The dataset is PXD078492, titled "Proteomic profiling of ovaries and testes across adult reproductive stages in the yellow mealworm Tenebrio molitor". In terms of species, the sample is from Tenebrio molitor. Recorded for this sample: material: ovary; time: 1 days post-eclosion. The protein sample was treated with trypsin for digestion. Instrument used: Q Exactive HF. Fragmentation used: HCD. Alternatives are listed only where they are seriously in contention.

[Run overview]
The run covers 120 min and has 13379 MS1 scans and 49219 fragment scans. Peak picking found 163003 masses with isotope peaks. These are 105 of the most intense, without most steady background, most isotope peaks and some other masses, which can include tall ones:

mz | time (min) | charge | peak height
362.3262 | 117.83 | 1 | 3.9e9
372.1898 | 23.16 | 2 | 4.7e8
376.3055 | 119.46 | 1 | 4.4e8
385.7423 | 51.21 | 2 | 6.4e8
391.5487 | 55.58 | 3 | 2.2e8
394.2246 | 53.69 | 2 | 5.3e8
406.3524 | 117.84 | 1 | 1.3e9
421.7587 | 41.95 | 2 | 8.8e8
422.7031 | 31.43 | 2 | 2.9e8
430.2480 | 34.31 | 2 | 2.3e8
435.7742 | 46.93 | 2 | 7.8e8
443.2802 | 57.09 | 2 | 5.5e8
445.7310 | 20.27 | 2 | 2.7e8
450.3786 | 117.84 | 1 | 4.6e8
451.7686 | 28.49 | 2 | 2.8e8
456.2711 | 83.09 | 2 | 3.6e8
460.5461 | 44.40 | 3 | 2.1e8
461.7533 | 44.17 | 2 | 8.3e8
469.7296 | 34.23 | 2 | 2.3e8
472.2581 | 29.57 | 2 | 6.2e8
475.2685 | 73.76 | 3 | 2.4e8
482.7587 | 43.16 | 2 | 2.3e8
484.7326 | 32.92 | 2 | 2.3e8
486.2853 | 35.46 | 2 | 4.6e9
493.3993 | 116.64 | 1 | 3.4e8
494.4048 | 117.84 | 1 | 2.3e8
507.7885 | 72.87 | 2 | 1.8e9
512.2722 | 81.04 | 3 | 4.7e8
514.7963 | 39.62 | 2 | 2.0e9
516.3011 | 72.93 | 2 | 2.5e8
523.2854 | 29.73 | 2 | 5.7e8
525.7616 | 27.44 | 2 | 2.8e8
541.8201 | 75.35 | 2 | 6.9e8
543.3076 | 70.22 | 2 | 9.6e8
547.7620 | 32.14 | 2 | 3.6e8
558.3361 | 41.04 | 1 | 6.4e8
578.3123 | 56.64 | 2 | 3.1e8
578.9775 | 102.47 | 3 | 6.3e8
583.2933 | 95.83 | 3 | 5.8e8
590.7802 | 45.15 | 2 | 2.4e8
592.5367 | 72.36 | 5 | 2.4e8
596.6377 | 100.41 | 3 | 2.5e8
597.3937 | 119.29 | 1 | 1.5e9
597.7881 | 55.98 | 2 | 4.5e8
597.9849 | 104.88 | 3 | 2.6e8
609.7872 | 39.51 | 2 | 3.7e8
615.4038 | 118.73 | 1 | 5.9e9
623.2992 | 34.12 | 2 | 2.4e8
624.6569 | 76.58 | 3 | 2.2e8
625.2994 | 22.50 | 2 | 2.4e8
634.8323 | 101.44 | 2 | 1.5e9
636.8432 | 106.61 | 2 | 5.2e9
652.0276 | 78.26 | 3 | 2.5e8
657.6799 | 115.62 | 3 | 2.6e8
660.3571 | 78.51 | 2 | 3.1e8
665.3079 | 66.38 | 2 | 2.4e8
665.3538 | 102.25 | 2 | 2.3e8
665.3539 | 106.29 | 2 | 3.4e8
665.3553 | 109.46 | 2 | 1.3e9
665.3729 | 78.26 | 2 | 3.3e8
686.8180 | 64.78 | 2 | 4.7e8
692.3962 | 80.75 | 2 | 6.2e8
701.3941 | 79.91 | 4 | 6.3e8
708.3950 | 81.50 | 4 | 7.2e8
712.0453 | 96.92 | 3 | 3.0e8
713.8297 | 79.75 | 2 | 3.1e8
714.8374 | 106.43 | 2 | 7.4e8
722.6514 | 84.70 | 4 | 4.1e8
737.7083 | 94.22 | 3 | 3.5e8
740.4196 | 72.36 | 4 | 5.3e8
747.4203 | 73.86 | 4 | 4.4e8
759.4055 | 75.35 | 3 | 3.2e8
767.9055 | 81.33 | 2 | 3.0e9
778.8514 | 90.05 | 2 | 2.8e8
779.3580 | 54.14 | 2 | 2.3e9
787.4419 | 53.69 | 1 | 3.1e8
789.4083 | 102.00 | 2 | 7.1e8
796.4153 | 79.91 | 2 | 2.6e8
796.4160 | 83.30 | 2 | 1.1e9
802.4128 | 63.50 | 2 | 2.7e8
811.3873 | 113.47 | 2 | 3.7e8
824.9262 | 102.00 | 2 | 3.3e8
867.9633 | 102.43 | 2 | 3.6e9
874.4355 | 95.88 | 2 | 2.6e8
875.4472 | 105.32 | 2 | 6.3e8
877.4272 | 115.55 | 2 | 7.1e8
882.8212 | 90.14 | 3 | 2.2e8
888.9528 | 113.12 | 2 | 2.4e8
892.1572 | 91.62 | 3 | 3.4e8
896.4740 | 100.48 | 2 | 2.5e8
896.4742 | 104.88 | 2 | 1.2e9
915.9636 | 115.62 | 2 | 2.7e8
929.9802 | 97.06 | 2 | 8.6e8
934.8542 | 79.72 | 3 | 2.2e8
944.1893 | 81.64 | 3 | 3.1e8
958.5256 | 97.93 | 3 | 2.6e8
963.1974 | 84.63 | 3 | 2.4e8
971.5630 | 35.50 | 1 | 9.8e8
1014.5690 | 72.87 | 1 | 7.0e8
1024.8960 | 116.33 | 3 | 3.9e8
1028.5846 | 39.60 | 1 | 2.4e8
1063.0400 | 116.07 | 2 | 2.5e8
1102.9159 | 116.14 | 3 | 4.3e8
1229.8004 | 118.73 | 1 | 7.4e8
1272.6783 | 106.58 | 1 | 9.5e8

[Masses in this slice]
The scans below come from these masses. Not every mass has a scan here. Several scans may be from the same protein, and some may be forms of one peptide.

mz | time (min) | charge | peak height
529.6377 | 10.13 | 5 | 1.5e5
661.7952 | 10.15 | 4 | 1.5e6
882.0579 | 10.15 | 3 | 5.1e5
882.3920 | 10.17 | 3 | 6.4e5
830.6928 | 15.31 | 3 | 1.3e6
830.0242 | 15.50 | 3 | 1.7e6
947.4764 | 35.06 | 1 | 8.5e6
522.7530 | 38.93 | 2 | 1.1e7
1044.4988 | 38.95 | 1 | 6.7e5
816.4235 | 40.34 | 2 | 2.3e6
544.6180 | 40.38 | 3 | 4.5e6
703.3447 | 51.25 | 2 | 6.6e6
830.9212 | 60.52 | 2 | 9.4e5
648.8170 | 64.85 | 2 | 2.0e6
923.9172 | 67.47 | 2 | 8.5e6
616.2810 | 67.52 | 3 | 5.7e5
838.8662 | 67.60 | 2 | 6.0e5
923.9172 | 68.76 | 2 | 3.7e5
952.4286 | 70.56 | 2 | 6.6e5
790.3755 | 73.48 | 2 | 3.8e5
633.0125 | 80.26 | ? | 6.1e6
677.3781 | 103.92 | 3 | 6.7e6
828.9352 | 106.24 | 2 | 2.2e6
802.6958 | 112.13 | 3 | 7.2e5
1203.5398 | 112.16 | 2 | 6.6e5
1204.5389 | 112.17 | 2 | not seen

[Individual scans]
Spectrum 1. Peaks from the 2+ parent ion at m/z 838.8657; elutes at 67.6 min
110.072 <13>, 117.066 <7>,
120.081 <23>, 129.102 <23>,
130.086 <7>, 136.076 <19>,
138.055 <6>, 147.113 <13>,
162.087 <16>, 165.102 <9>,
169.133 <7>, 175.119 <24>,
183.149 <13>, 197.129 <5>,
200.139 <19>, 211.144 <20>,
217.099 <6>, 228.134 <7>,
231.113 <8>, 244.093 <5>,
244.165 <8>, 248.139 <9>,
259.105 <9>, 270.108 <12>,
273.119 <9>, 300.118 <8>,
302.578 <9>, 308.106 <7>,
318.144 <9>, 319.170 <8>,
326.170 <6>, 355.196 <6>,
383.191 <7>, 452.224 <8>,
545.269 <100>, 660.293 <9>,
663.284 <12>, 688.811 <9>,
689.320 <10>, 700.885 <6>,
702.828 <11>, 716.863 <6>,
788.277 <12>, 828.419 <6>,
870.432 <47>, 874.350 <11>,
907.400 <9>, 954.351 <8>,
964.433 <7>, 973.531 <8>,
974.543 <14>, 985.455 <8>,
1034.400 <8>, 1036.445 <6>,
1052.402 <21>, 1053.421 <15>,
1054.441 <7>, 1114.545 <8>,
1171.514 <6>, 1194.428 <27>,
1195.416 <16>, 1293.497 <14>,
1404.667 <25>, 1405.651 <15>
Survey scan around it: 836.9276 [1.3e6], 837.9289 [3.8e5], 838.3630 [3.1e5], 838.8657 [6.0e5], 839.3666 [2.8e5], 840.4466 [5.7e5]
Explained peaks:
ion	m/z
y1	175.119
y3	319.170
y5	545.269
y6	660.293
y8	870.432
y9	985.455
y11	1171.514
b2-NH3	259.105
b7-H2O	788.277
a2	248.139
int(DPL)	326.170
F immonium	120.081
Best candidate: QFDNGEDPLDPESGR at M+1 - 99%

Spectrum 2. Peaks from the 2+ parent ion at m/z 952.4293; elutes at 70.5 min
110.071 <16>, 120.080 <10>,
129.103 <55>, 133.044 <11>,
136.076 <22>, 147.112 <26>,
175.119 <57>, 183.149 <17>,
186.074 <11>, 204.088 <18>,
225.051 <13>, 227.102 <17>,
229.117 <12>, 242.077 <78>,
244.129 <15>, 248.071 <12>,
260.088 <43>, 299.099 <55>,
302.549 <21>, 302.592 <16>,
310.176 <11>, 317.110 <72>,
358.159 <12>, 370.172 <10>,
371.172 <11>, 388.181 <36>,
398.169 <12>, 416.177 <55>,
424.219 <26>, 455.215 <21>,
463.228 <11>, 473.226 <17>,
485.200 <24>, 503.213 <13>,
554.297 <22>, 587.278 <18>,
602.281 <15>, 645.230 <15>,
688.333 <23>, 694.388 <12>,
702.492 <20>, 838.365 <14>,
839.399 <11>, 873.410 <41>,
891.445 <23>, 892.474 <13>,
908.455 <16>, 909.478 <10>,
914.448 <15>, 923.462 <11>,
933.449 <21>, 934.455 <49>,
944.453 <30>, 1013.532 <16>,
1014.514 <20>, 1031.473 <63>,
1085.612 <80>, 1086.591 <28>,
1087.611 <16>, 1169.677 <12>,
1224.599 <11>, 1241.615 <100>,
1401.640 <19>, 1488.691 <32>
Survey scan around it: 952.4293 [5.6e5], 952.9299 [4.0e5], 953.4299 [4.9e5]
Explained peaks:
ion	m/z
y1	147.112
y2	310.176
y3	424.219
y4	587.278
y5	688.333
y7	873.410
y8	944.453
y9	1031.473
y11	1241.615
y12	1401.640
y13	1488.691
b2	260.088
b3	317.110
b4	416.177
b5	503.213
y1-H2O	129.103
y11-NH3	1224.599
b2-H2O	242.077
b3-H2O	299.099
b4-H2O	398.169
b5-H2O	485.200
b6-H2O	645.230
a4	388.181
int(SGV)	244.129
int(SC(+57.02))	248.071
int(C(+57.02)PI)	371.172
int(PISAGQ)	554.297
C(cam) immonium	133.044
Y immonium	136.076
Best candidate: (+57.02)-DSGVSC(+57.02)PISAGQTYNYK - 55% / D(+57.02)SGVSC(+57.02)PISAGQTYNYK - 15%

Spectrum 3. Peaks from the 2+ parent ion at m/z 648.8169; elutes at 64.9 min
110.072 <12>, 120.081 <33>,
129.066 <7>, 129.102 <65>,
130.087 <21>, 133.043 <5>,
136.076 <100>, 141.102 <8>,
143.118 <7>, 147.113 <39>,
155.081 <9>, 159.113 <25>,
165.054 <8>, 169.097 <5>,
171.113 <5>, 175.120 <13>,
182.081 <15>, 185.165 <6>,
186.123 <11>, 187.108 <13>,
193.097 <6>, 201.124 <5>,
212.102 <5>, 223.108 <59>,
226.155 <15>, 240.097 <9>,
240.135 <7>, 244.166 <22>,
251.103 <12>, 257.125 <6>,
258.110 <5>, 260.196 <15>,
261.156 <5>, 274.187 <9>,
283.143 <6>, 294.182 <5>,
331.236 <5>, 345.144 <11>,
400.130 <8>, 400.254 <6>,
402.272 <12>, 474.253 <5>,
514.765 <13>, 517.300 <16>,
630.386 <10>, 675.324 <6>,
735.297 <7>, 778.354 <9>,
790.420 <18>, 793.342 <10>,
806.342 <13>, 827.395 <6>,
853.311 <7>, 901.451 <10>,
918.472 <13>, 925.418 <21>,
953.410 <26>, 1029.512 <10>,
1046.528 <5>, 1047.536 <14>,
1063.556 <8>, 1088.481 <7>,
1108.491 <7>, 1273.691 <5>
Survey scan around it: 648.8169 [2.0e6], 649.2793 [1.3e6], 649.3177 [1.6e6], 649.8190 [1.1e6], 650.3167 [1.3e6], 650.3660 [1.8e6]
Explained peaks:
ion	m/z
y1	147.113
y2	260.196
y3	331.236
y4	402.272
y5	517.300
y6	630.386
y7	790.420
y8	918.472
y9	1046.528
b2	251.103
y1-H2O	129.102
y1-NH3	130.087
y8-NH3	901.451
y9-NH3	1029.512
y9-H2O 2+	514.765
a2	223.108
int(QQ)	257.125
int(DAA)	258.110
C(cam) immonium	133.043
Y immonium	136.076
Best candidate: SYQQC(+57.02)IDAALK - 99%

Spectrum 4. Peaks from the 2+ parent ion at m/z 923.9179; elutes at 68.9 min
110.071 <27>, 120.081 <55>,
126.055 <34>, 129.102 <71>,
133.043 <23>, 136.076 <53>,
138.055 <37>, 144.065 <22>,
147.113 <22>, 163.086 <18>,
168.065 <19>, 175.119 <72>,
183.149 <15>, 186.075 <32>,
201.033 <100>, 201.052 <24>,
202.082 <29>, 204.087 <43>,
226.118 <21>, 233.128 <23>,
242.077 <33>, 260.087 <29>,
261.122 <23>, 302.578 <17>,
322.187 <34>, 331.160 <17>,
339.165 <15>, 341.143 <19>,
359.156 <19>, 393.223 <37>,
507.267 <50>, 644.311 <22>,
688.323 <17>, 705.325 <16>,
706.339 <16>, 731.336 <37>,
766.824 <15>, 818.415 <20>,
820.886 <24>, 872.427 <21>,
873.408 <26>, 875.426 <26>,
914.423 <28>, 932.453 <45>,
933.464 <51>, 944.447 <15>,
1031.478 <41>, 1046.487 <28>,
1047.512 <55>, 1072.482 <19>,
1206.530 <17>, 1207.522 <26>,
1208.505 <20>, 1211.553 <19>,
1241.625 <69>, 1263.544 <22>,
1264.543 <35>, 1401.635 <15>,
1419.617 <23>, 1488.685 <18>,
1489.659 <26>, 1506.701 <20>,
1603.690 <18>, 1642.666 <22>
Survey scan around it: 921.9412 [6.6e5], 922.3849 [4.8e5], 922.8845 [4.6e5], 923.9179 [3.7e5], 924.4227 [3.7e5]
Explained peaks:
ion	m/z
y1	147.113
y5	688.323
y7	873.408
y8	944.447
y9	1031.478
y11	1241.625
y12	1401.635
y13	1488.685
b3	260.087
b4	359.156
y1-H2O	129.102
b3-H2O	242.077
b4-H2O	341.143
a4	331.160
C(cam) immonium	133.043
Y immonium	136.076
Best candidate: DSGVSC(+57.02)PISAGQTYNYK - 99%

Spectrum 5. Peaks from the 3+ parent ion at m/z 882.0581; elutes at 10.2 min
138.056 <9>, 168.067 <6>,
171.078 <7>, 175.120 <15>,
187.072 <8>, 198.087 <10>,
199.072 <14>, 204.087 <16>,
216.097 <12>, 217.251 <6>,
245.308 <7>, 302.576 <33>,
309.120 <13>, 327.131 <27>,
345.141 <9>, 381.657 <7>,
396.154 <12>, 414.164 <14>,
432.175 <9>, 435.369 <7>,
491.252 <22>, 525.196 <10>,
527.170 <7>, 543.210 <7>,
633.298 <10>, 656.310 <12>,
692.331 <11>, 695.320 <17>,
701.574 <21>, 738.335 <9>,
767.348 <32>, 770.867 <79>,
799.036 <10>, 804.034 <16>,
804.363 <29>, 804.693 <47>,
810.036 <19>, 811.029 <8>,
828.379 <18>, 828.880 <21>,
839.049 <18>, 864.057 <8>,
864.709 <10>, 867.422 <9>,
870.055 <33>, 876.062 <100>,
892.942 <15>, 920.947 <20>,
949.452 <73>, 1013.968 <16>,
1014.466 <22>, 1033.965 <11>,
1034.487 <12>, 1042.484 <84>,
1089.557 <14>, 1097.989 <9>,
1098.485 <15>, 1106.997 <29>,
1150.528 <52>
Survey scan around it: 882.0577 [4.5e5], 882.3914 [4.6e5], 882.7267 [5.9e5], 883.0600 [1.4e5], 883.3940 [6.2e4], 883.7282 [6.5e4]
Explained peaks:
ion	m/z
y1	175.120
y11 2+	491.252
y15 2+	656.310
y18 2+	770.867
y19 2+	828.379
y21 2+	920.947
y22 2+	949.452
y23 2+	1013.968
y24 2+	1042.484
y25 2+	1106.997
y26 2+	1150.528
y26 3+	767.348
y27 3+	810.036
y28 3+	839.049
b3	345.141
b4	432.175
y24-NH3 2+	1033.965
y25-H2O 2+	1097.989
y25-NH3 2+	1098.485
b2-H2O	199.072
b3-H2O	327.131
b4-H2O	414.164
b5-H2O	543.210
precursor-H2O 3+	876.062
int(EG)	187.072
int(SQ-H2O)	198.087
int(SQ)	216.097
y19 2+ 13C	828.880
y23 2+ 13C	1014.466
Best candidate: ESQSEGEGGKDGTASGGEGGGGGNGPPRR - 90%

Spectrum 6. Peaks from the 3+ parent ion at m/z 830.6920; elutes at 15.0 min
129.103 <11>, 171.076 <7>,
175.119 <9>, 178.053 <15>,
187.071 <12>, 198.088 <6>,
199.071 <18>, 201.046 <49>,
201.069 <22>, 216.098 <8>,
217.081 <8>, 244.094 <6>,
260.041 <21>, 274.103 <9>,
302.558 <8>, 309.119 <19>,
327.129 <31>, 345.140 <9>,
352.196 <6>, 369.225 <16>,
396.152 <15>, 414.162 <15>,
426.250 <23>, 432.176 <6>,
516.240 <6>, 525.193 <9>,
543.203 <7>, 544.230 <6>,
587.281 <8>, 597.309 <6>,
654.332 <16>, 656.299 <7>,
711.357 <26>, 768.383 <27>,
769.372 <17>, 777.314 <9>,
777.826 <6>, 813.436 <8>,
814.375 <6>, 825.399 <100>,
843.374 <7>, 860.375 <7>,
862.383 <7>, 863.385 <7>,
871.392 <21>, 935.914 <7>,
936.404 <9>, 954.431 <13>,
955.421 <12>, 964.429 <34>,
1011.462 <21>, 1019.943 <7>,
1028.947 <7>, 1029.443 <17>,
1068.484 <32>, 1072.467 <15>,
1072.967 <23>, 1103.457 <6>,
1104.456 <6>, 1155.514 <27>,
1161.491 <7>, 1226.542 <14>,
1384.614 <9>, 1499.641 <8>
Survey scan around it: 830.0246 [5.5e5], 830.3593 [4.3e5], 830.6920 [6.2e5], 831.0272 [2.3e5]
Explained peaks:
ion	m/z
y1	175.119
y3	369.225
y4	426.250
y6	597.309
y7	654.332
y8	711.357
y9	768.383
y10	825.399
y11	954.431
y12	1011.462
y13	1068.484
y14	1155.514
y15	1226.542
y17	1384.614
y18	1499.641
y19 2+	814.375
y21 2+	871.392
y22 2+	935.914
y23 2+	964.429
y24 2+	1028.947
y25 2+	1072.467
b2	217.081
b3	345.140
b4	432.176
b11	1104.456
y3-NH3	352.196
y21-H2O 2+	862.383
y23-H2O 2+	955.421
y24-H2O 2+	1019.943
b2-H2O	199.071
b3-H2O	327.129
b4-H2O	414.162
b5-H2O	543.203
int(EG)	187.071
int(SQ-H2O)	198.088
int(SQ)	216.098
int(GEG)	244.094
int(SEG)	274.103
y24 2+ 13C	1029.443
y25 2+ 13C	1072.967
Best candidate: ESQSEGEGGKDGTASGGEGGGGGNGPPR at M+2 - 99%

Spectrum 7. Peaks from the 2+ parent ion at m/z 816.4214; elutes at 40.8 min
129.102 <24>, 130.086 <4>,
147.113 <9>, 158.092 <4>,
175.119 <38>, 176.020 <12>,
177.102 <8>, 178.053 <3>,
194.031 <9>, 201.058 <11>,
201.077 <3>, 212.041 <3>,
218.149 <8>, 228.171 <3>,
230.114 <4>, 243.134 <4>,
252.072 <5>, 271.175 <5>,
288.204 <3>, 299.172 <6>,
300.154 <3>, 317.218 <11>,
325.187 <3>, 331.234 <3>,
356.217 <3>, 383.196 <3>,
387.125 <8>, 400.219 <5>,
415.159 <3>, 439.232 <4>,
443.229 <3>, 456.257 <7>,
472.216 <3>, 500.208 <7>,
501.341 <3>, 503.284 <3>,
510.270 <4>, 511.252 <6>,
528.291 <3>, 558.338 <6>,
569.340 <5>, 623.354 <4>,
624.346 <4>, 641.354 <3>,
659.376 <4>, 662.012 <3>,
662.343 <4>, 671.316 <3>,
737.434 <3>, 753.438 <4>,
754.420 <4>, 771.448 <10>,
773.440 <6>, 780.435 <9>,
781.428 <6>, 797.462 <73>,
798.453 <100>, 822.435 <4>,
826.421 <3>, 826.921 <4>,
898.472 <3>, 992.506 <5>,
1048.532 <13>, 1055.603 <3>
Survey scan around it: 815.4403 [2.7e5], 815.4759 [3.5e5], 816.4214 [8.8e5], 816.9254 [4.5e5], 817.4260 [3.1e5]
Explained peaks:
ion	m/z
y1	147.113
y2	218.149
y3	331.234
y5	503.284
y7	659.376
y8	822.435
y10	1048.532
b2	228.171
y1-H2O	129.102
y1-NH3	130.086
b3-NH3	325.187
Best candidate: VKNQNPEYGVGDIAK - 85%

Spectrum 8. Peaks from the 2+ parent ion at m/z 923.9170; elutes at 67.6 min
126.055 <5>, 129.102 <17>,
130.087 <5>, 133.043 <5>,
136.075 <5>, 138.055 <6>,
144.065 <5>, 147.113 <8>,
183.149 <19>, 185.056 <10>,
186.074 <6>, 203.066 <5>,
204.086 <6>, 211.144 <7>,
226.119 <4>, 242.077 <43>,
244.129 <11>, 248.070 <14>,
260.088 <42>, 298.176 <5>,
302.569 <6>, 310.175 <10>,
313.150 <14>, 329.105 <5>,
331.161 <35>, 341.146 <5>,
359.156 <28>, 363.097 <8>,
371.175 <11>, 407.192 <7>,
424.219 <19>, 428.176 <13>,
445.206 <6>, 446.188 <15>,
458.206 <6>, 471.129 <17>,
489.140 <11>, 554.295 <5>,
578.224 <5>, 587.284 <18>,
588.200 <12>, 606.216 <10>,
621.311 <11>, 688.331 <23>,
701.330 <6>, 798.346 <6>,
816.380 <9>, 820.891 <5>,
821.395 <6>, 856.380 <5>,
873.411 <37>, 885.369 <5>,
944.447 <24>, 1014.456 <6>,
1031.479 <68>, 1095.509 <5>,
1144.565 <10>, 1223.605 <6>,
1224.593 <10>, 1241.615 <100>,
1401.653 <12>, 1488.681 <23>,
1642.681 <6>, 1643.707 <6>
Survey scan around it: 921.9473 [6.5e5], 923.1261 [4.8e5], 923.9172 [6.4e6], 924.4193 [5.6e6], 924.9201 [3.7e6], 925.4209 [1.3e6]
The same precursor as scan 4. Shared peaks include that scan's y1, y5, y7, y8, y9, y11, y12 and y13.
Explained peaks:
ion	m/z
y1	147.113
y2	310.175
y3	424.219
y4	587.284
y5	688.331
y6	816.380
y7	873.411
y8	944.447
y9	1031.479
y10	1144.565
y11	1241.615
y11 2+	621.311
y12	1401.653
y12 2+	701.330
y13	1488.681
b2	203.066
b3	260.088
b4	359.156
b5	446.188
b6	606.216
y1-H2O	129.102
y1-NH3	130.087
y3-NH3	407.192
y7-NH3	856.380
y9-NH3	1014.456
y11-H2O	1223.605
y11-NH3	1224.593
b2-H2O	185.056
b3-H2O	242.077
b4-H2O	341.146
b5-H2O	428.176
b8-H2O	798.346
b9-H2O	885.369
a4	331.161
a6	578.224
int(PI-CO)	183.149
int(PI)	211.144
int(SGV-H2O)	226.119
int(SGV)	244.129
int(SC(+57.02))	248.070
int(PIS)	298.176
int(C(+57.02)PI)	371.175
int(SC(+57.02)PI)	458.206
int(PISAGQ)	554.295
C(cam) immonium	133.043
Y immonium	136.075
Best candidate: DSGVSC(+57.02)PISAGQTYNYK - 99%

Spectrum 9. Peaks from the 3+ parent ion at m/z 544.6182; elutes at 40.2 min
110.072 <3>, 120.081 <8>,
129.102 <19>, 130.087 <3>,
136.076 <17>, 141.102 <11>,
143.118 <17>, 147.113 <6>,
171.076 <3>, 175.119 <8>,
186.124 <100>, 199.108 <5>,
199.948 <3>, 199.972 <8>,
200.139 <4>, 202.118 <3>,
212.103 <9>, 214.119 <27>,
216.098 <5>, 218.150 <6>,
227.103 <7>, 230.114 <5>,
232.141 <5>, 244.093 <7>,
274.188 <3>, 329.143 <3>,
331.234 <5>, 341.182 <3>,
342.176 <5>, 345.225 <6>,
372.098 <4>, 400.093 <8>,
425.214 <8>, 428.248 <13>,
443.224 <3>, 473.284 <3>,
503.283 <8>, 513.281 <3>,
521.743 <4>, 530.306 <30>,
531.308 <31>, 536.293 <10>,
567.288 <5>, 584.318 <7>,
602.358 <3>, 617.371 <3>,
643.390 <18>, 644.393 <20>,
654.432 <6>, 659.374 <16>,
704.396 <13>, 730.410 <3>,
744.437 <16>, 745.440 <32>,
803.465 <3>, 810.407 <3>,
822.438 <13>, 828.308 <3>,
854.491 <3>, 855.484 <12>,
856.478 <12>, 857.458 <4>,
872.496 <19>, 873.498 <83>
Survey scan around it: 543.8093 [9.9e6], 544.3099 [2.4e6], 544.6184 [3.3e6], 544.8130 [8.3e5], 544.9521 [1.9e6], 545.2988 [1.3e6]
The same neutral mass as scan 7, in a different charge state. The peaks in common include scan 7's y1, y2, y3, y5, y7 and y8.
Explained peaks:
ion	m/z
y1	147.113
y2	218.150
y3	331.234
y5	503.283
y6	602.358
y7	659.374
y8	822.438
b5	584.318
b7	810.407
y1-H2O	129.102
y1-NH3	130.087
y2-H2O	200.139
y4-H2O	428.248
b5-NH3	567.288
Y immonium	136.076
Best candidate: VKNQNPEYGVGDIAK - 90%

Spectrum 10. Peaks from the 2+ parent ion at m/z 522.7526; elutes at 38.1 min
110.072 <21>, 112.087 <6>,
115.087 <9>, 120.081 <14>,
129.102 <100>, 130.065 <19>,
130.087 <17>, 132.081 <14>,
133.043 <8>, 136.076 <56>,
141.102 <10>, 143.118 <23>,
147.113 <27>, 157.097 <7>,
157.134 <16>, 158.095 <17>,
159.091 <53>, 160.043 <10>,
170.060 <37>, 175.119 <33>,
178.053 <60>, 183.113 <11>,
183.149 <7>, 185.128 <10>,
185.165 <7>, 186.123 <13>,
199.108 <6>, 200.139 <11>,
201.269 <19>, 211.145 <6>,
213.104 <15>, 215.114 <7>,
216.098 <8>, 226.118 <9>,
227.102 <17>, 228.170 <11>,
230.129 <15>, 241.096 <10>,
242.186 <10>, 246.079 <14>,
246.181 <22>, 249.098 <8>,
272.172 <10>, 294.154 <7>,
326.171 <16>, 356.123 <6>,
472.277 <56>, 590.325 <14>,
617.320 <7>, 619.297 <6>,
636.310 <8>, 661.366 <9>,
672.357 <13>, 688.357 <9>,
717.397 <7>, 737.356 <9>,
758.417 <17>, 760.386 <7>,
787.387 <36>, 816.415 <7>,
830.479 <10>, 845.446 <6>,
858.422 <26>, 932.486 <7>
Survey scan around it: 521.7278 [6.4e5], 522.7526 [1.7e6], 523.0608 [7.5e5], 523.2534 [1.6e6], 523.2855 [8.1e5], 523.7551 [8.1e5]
Explained peaks:
ion	m/z
y1	147.113
y2	246.181
y4	472.277
y6	672.357
y7	787.387
y8	858.422
y1-H2O	129.102
y1-NH3	130.087
y2-H2O	228.170
a2	230.129
int(PEV)	326.171
W immonium	159.091
Best candidate: WADAEPEVK - 99%

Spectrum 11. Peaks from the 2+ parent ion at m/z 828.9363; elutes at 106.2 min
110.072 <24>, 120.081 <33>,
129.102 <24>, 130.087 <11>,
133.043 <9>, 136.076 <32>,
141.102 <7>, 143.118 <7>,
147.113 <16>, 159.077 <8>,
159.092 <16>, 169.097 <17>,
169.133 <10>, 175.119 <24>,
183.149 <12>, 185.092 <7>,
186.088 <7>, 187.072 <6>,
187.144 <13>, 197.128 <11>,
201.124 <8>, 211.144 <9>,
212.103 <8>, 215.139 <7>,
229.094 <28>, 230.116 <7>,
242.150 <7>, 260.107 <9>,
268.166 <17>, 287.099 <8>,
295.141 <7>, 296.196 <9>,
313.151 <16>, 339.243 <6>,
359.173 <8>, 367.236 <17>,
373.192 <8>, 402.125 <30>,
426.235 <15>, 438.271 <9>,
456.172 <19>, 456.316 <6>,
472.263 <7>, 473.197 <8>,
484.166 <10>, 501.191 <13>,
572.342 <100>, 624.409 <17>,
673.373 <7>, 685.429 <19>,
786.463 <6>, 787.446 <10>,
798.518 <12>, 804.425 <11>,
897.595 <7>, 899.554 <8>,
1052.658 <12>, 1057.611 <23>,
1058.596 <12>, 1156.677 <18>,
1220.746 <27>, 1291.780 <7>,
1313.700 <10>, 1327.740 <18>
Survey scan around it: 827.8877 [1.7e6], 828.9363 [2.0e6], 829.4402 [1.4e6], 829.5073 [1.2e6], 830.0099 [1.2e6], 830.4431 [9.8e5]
Explained peaks:
ion	m/z
y1	147.113
y5	572.342
y6	685.429
y7	798.518
y9	1057.611
y10	1156.677
b3	287.099
b4	402.125
b5	501.191
y1-H2O	129.102
y1-NH3	130.087
b5-NH3	484.166
a5	473.197
int(PSQ-H2O)	295.141
int(PSQ)	313.151
int(VVC(+57.02))	359.173
int(C(+57.02)VL)	373.192
int(IPSQ)	426.235
int(VC(+57.02)VL)	472.263
C(cam) immonium	133.043
Best candidate: DGNDVVC(+57.02)VLIPSQIK - 99%

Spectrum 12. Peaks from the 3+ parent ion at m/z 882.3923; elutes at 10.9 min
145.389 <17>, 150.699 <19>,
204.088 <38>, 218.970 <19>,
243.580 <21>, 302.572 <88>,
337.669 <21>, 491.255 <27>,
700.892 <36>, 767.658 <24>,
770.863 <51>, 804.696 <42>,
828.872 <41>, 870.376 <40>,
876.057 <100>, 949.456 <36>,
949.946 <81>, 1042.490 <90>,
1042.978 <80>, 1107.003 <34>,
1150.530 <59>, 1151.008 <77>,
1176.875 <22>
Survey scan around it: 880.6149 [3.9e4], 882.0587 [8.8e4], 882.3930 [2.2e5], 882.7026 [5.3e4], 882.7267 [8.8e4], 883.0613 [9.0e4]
Explained peaks:
ion	m/z
y11 2+	491.255
y18 2+	770.863
y22 2+	949.456
y24 2+	1042.490
y25 2+	1107.003
y26 2+	1150.530
precursor-H2O 3+	876.057
Best candidate: ESQSEGEGGKDGTASGGEGGGGGNGPPRR at M+1 - 60%

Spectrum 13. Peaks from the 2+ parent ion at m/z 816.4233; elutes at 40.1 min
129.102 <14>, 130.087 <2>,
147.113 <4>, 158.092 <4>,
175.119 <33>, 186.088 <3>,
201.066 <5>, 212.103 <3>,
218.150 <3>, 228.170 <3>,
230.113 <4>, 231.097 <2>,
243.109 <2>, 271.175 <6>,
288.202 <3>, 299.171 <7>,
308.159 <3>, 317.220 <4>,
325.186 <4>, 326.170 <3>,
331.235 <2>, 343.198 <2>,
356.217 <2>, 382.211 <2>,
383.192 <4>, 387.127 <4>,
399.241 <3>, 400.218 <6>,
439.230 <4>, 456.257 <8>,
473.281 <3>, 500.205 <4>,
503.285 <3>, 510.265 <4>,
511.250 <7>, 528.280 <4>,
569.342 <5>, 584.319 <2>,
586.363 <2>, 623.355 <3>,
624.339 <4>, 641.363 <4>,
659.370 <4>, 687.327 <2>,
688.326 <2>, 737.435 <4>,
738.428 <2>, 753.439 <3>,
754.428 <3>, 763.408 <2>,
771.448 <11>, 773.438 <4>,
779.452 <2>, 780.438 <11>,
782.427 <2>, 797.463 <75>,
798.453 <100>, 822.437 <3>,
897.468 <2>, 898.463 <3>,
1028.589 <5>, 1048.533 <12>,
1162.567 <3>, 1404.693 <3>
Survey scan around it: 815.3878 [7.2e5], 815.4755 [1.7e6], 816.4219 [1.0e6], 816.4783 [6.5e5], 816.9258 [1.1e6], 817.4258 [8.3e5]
Same neutral mass as scan 9, at another charge and at about the same time. The peaks in common include scan 9's b5, y1, y2, y3, y5, y7 and y8.
Explained peaks:
ion	m/z
y1	147.113
y2	218.150
y3	331.235
y5	503.285
y7	659.370
y8	822.437
y10	1048.533
y11	1162.567
y13	1404.693
b2	228.170
b5	584.319
y1-H2O	129.102
y1-NH3	130.087
y7-H2O	641.363
b3-NH3	325.186
Best candidate: VKNQNPEYGVGDIAK - 90%

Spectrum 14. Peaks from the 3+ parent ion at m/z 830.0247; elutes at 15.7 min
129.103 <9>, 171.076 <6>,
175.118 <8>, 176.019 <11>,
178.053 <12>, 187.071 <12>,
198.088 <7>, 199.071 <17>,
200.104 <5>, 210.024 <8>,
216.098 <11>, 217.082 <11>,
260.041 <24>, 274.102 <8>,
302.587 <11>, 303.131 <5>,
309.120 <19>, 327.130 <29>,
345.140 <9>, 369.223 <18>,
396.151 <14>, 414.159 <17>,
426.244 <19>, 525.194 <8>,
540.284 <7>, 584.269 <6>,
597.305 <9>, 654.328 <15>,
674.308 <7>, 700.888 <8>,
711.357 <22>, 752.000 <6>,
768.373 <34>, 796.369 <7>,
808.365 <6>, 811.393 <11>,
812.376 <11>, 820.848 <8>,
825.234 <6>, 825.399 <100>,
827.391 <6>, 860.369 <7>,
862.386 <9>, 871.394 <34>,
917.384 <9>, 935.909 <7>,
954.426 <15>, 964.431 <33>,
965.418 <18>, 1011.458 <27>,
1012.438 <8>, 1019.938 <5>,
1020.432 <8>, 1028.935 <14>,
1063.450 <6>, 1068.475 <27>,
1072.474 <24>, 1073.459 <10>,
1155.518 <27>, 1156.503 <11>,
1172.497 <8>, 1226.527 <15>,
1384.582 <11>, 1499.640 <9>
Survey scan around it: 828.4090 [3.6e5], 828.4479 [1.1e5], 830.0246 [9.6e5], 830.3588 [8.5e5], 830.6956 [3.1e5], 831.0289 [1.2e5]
Relative to scan 5, the neutral mass is about 156.10 Da lighter. The peaks in common include scan 5's b3 and y1. Shifted by that mass, divided by the ion's charge: scan 5's y22 2+ to 871.394 (y21 2+ here), y23 2+ to 935.909 (y22 2+ here), y24 2+ to 964.431 (y23 2+ here), y25 2+ to 1028.935 (y24 2+ here), y26 2+ to 1072.474 (y25 2+ here).
Explained peaks:
ion	m/z
y1	175.118
y3	369.223
y4	426.244
y5	540.284
y6	597.305
y7	654.328
y8	711.357
y9	768.373
y10	825.399
y11	954.426
y12	1011.458
y13	1068.475
y14	1155.518
y15	1226.527
y18	1499.640
y21 2+	871.394
y22 2+	935.909
y23 2+	964.431
y24 2+	1028.935
y25 2+	1072.474
b2	217.082
b3	345.140
y10-NH3	808.365
y21-H2O 2+	862.386
y24-H2O 2+	1019.938
y24-NH3 2+	1020.432
y25-H2O 2+	1063.450
b2-H2O	199.071
b3-H2O	327.130
b4-H2O	414.159
int(EG)	187.071
int(SQ-H2O)	198.088
int(SQ)	216.098
int(SEG)	274.102
int(SQS)	303.131
Best candidate: ESQSEGEGGKDGTASGGEGGGGGNGPPR - 99%

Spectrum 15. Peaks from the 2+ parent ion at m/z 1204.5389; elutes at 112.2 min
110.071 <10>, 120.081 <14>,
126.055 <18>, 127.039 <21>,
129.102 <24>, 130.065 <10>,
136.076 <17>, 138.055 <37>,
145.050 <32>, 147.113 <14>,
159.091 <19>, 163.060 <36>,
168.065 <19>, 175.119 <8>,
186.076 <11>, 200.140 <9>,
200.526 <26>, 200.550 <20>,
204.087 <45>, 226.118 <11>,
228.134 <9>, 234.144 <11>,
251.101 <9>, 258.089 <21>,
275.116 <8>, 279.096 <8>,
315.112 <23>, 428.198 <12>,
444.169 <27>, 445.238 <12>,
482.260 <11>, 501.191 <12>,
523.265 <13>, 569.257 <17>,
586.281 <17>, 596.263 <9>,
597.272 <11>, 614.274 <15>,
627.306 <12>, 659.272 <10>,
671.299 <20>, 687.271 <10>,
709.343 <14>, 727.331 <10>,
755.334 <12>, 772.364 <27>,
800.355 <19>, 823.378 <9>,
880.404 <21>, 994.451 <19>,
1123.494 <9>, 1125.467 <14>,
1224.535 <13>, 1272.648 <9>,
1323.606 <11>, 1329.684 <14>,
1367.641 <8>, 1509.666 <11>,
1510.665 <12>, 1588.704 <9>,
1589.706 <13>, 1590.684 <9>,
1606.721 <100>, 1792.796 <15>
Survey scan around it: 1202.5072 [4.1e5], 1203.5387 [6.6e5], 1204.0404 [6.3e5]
Explained peaks:
ion	m/z
y1	147.113
y2	234.144
y4	482.260
y7	823.378
y8	880.404
y9	994.451
y10	1123.494
y11	1224.535
y12	1323.606
y14	1509.666
y14 2+	755.334
y15	1606.721
y16	1792.796
b4	428.198
b5	614.274
b6	800.355
y1-H2O	129.102
y15-H2O	1588.704
y15-NH3	1589.706
b5-H2O	596.263
a5	586.281
a6	772.364
int(GPC(+57.02))	315.112
int(PC(+57.02)W)	444.169
int(GPC(+57.02)W)	501.191
F immonium	120.081
W immonium	159.091
b5-H2O 13C	597.272
y14 13C	1510.665
Best candidate: LGPC(+57.02)WWPGEVTENGPEDFTSK at M+2 - 99%

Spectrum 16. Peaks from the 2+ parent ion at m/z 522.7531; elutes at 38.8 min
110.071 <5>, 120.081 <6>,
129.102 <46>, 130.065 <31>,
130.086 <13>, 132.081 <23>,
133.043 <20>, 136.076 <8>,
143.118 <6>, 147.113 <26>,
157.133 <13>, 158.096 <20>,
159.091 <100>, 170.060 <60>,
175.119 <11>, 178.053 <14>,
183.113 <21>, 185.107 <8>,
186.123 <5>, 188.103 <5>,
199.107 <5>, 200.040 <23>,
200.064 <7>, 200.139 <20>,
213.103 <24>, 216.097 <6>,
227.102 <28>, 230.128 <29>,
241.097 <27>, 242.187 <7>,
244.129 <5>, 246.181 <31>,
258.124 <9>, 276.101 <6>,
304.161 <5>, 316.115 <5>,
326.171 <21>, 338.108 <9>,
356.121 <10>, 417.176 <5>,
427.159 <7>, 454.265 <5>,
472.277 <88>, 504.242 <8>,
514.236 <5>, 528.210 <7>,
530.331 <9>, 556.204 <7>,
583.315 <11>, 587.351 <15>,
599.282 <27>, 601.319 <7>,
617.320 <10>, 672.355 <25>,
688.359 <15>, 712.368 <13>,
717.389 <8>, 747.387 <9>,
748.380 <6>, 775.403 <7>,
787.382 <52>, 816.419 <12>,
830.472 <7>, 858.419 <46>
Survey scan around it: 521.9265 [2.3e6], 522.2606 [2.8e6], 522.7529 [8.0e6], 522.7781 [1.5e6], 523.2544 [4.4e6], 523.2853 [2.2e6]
The same precursor as scan 10. Recurring here: scan 10's y1, y2, y4, y6, y7 and y8.
Explained peaks:
ion	m/z
y1	147.113
y2	246.181
y4	472.277
y5	601.319
y6	672.355
y7	787.382
y8	858.419
b2	258.124
y1-H2O	129.102
y1-NH3	130.086
y4-H2O	454.265
a2	230.128
precursor-NH3 2+	514.236
int(DAE)	316.115
int(PEV)	326.171
W immonium	159.091
Best candidate: WADAEPEVK - 99%

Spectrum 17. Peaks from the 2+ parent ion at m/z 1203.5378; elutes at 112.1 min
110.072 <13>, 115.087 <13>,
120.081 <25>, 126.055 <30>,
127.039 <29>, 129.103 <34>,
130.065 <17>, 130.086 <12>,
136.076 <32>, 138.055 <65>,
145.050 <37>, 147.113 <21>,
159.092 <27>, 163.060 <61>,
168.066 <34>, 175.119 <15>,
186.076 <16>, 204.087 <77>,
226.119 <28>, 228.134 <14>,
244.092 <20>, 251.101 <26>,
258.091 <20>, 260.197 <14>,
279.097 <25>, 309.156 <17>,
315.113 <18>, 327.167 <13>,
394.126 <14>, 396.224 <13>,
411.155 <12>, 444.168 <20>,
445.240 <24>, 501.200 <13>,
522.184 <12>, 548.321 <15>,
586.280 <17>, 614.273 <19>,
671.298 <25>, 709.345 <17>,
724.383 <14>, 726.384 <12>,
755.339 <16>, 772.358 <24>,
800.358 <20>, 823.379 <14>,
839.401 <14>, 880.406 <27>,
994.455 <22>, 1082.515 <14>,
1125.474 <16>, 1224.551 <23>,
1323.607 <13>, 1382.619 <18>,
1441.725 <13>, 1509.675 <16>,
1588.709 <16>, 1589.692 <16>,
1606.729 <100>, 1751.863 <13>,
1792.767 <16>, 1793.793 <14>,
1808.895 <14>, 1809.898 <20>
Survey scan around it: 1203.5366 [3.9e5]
Explained peaks:
ion	m/z
y1	147.113
y7	823.379
y8	880.406
y9	994.455
y11	1224.551
y12	1323.607
y14	1509.675
y14 2+	755.339
y15	1606.729
b5	614.273
b6	800.358
y1-H2O	129.103
y1-NH3	130.086
y15-H2O	1588.709
y15-NH3	1589.692
a5	586.280
a6	772.358
int(GPC(+57.02))	315.113
int(PC(+57.02)W)	444.168
F immonium	120.081
W immonium	159.092
Best candidate: LGPC(+57.02)WWPGEVTENGPEDFTSK - 90%

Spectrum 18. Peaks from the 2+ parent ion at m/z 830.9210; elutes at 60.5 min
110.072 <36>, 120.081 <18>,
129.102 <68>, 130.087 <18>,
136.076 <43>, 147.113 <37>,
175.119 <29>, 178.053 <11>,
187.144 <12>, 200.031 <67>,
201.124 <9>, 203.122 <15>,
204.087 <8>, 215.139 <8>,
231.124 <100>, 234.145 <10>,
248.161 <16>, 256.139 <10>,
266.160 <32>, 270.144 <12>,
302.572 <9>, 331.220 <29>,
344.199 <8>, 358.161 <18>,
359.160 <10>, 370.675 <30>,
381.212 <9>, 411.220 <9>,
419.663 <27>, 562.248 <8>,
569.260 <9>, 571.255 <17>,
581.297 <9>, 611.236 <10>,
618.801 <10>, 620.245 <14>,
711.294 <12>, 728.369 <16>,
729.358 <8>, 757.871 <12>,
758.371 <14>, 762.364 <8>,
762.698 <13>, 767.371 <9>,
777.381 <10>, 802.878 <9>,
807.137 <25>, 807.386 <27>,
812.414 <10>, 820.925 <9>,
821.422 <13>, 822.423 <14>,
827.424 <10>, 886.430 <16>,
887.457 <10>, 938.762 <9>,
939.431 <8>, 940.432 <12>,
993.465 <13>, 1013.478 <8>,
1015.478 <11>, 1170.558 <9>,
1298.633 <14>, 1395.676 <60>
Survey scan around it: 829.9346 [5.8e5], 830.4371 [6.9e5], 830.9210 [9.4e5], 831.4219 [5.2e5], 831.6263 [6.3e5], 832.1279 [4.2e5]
Explained peaks:
ion	m/z
y1	147.113
y2	234.145
y3	381.212
y5	581.297
y6	728.369
y7	827.424
y11	1298.633
y12	1395.676
b2	266.160
b13 2+	757.871
y1-H2O	129.102
y1-NH3	130.087
y13-NH3 2+	758.371
precursor-NH3 2+	822.423
int(PEENV)	569.260
H immonium	110.072
F immonium	120.081
Best candidate: KHPEENVVFAEFSK - 99%

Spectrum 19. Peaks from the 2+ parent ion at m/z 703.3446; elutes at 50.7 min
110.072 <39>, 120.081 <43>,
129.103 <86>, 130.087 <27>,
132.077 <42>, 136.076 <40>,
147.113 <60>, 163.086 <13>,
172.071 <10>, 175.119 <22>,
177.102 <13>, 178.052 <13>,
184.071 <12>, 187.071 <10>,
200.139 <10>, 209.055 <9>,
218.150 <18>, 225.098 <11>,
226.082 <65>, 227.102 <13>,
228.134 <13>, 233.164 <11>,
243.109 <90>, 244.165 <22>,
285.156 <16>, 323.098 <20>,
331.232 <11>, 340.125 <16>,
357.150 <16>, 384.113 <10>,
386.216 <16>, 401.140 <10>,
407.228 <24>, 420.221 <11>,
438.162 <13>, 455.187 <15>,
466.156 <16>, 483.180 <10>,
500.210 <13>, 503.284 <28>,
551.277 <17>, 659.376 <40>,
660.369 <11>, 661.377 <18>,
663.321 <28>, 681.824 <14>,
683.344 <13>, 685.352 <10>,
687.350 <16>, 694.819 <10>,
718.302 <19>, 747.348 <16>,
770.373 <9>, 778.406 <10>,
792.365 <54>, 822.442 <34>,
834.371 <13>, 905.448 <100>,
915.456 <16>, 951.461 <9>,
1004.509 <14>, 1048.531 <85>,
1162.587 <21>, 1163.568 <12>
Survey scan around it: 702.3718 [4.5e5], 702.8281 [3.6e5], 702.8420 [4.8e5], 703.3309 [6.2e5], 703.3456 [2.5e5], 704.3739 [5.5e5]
Explained peaks:
ion	m/z
y1	147.113
y2	218.150
y3	331.232
y5	503.284
y7	659.376
y8	822.442
y9	951.461
y10	1048.531
y11	1162.587
b2	243.109
b3	357.150
y1-H2O	129.103
y1-NH3	130.087
y2-H2O	200.139
b2-H2O	225.098
b2-NH3	226.082
b3-NH3	340.125
Y immonium	136.076
Best candidate: NQNPEYGVGDIAK at M+1 - 99%

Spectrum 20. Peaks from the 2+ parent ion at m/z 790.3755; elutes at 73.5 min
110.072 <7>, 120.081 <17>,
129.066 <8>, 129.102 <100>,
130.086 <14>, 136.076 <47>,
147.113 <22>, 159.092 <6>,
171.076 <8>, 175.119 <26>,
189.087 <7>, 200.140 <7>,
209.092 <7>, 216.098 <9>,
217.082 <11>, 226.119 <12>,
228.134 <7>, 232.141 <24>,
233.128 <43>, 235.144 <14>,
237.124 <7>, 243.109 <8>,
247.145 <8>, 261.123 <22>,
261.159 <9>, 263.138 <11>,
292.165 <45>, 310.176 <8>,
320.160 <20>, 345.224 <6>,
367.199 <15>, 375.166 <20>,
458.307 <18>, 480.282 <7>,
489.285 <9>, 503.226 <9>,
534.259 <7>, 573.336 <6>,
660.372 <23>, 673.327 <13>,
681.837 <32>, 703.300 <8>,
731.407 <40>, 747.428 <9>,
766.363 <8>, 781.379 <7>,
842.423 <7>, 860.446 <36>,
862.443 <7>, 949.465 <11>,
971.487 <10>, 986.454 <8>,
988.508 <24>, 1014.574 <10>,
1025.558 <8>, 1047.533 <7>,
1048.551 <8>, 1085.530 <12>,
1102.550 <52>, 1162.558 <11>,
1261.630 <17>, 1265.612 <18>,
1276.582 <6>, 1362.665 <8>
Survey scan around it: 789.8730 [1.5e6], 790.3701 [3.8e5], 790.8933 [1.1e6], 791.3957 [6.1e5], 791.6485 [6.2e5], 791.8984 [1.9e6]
Explained peaks:
ion	m/z
y1	175.119
y2	232.141
y3	345.224
y4	458.307
y5	573.336
y6	660.372
y7	731.407
y8	860.446
y9	988.508
y10	1102.550
y11	1265.612
y12	1362.665
y12 2+	681.837
b2	217.082
y9-NH3	971.487
y10-NH3	1085.530
y12-NH3 2+	673.327
a2	189.087
int(PY-CO)	233.128
int(NQ)	243.109
int(PY)	261.123
int(PYN)	375.166
int(PYNQ)	503.226
int(PYNQEA)	703.300
Y immonium	136.076
Best candidate: TDPYNQEASDLIGR at M+1 - 99%

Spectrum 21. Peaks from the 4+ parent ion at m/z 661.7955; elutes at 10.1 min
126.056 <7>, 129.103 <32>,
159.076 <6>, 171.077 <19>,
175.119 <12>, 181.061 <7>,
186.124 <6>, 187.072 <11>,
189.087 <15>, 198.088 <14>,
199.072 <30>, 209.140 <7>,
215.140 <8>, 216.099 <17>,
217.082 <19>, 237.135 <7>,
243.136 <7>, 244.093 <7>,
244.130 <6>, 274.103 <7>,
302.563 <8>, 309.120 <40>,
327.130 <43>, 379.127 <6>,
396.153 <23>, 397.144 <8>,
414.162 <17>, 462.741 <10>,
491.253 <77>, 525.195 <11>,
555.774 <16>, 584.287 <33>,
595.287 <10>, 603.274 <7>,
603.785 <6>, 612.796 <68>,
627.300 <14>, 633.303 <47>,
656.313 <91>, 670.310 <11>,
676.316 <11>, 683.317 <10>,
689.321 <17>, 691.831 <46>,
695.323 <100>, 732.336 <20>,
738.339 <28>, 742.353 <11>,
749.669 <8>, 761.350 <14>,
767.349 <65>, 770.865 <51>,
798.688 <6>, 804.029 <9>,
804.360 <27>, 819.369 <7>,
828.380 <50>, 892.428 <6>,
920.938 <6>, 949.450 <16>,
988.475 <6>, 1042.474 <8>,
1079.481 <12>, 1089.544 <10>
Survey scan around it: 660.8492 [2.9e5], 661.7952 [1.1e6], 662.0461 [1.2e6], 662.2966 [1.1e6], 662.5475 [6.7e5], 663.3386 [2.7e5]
Same neutral mass as scan 5, at another charge and at about the same time. The peaks in common include that scan's y11 2+, y15 2+, y18 2+, y19 2+, y21 2+, y22 2+, y24 2+ and y26 3+.
Explained peaks:
ion	m/z
y1	175.119
y10 2+	462.741
y11 2+	491.253
y12 2+	555.774
y13 2+	584.287
y14 2+	612.796
y15 2+	656.313
y16 2+	691.831
y17 2+	742.353
y18 2+	770.865
y19 2+	828.380
y20 2+	892.428
y20 3+	595.287
y21 2+	920.938
y22 2+	949.450
y22 3+	633.303
y23 3+	676.316
y24 2+	1042.474
y24 3+	695.323
y25 3+	738.339
y26 3+	767.349
b2	217.082
y16-NH3 2+	683.317
y19-H2O 2+	819.369
b2-H2O	199.072
b3-H2O	327.130
b4-H2O	414.162
a2	189.087
int(GT)	159.076
int(GK)	186.124
int(EG)	187.072
int(SQ-H2O)	198.088
int(SQ)	216.099
int(GEG)	244.093
int(KD)	244.130
int(SEG)	274.103
Best candidate: ESQSEGEGGKDGTASGGEGGGGGNGPPRR - 99%

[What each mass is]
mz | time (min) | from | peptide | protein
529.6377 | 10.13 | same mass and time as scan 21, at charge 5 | ESQSEGEGGKDGTASGGEGGGGGNGPPRR | Cullin-3 (A0A8J6HEJ6)
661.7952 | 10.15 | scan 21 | ESQSEGEGGKDGTASGGEGGGGGNGPPRR | Cullin-3 (A0A8J6HEJ6)
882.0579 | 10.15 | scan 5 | ESQSEGEGGKDGTASGGEGGGGGNGPPRR | Cullin-3 (A0A8J6HEJ6)
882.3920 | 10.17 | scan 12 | ESQSEGEGGKDGTASGGEGGGGGNGPPRR at M+1 (uncertain) | Cullin-3 (A0A8J6HEJ6), if the peptide is right
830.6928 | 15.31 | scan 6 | ESQSEGEGGKDGTASGGEGGGGGNGPPR at M+2 | Cullin-3 (A0A8J6HEJ6)
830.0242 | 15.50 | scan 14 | ESQSEGEGGKDGTASGGEGGGGGNGPPR | Cullin-3 (A0A8J6HEJ6)
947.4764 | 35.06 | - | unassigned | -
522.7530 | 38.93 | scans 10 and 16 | WADAEPEVK | HMG box domain-containing protein (A0A8J6HG03)
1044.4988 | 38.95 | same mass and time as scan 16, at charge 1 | WADAEPEVK | HMG box domain-containing protein (A0A8J6HG03)
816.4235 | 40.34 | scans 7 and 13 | VKNQNPEYGVGDIAK | HMG box domain-containing protein (A0A8J6HG03)
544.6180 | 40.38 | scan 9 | VKNQNPEYGVGDIAK | HMG box domain-containing protein (A0A8J6HG03)
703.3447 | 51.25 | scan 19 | NQNPEYGVGDIAK at M+1 | HMG box domain-containing protein (A0A8J6HG03)
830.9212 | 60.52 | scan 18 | KHPEENVVFAEFSK | HMG box domain-containing protein (A0A8J6HG03)
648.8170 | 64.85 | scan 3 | SYQQC(+57.02)IDAALK | Large ribosomal subunit protein eL33 (A0A8J6LDJ7)
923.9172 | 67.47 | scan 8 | DSGVSC(+57.02)PISAGQTYNYK | MD-2-related lipid-recognition domain-containing protein (A0A8J6H455)
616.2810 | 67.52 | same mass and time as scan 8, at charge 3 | DSGVSC(+57.02)PISAGQTYNYK | MD-2-related lipid-recognition domain-containing protein (A0A8J6H455)
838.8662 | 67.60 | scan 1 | QFDNGEDPLDPESGR at M+1 | Large ribosomal subunit protein eL33 (A0A8J6LDJ7)
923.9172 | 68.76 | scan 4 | DSGVSC(+57.02)PISAGQTYNYK | MD-2-related lipid-recognition domain-containing protein (A0A8J6H455)
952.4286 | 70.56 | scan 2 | (+57.02)-DSGVSC(+57.02)PISAGQTYNYK (uncertain) | MD-2-related lipid-recognition domain-containing protein (A0A8J6H455), if the peptide is right
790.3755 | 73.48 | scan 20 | TDPYNQEASDLIGR at M+1 | Large ribosomal subunit protein eL33 (A0A8J6LDJ7)
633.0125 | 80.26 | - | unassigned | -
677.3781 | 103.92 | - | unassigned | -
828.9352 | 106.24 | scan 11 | DGNDVVC(+57.02)VLIPSQIK | MD-2-related lipid-recognition domain-containing protein (A0A8J6H455)
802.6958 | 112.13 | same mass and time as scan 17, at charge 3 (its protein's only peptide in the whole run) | LGPC(+57.02)WWPGEVTENGPEDFTSK | PWWP domain-containing protein (A0A8J6LFC9) (rests on one peptide)
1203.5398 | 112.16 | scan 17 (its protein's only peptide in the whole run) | LGPC(+57.02)WWPGEVTENGPEDFTSK | PWWP domain-containing protein (A0A8J6LFC9) (rests on one peptide)
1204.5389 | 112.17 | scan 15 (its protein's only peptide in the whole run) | LGPC(+57.02)WWPGEVTENGPEDFTSK at M+2 | PWWP domain-containing protein (A0A8J6LFC9) (rests on one peptide)

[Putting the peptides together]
- Scans 1, 3 and 20: 3 peptides of Large ribosomal subunit protein eL33 (GEV33_013714, A0A8J6LDJ7). These scans cover residues 456-469, 602-612 and 776-790 of its 947 residues.
- Scans 4, 8 and 11: 2 peptides of MD-2-related lipid-recognition domain-containing protein (GEV33_011342, A0A8J6H455). These scans cover residues 90-106 and 130-144 of its 144 residues. Scan 2 may belong here too.
- Scans 5, 6, 14 and 21: 2 peptides of Cullin-3 (GEV33_010066, A0A8J6HEJ6). These scans cover residues 2027-2055 of its 2189 residues. Scan 12 may belong here too.
- Scans 7, 9, 10, 13, 16, 18 and 19: 4 peptides of HMG box domain-containing protein (GEV33_008829, A0A8J6HG03). These scans cover residues 446-459, 534-548 and 554-562 of its 622 residues.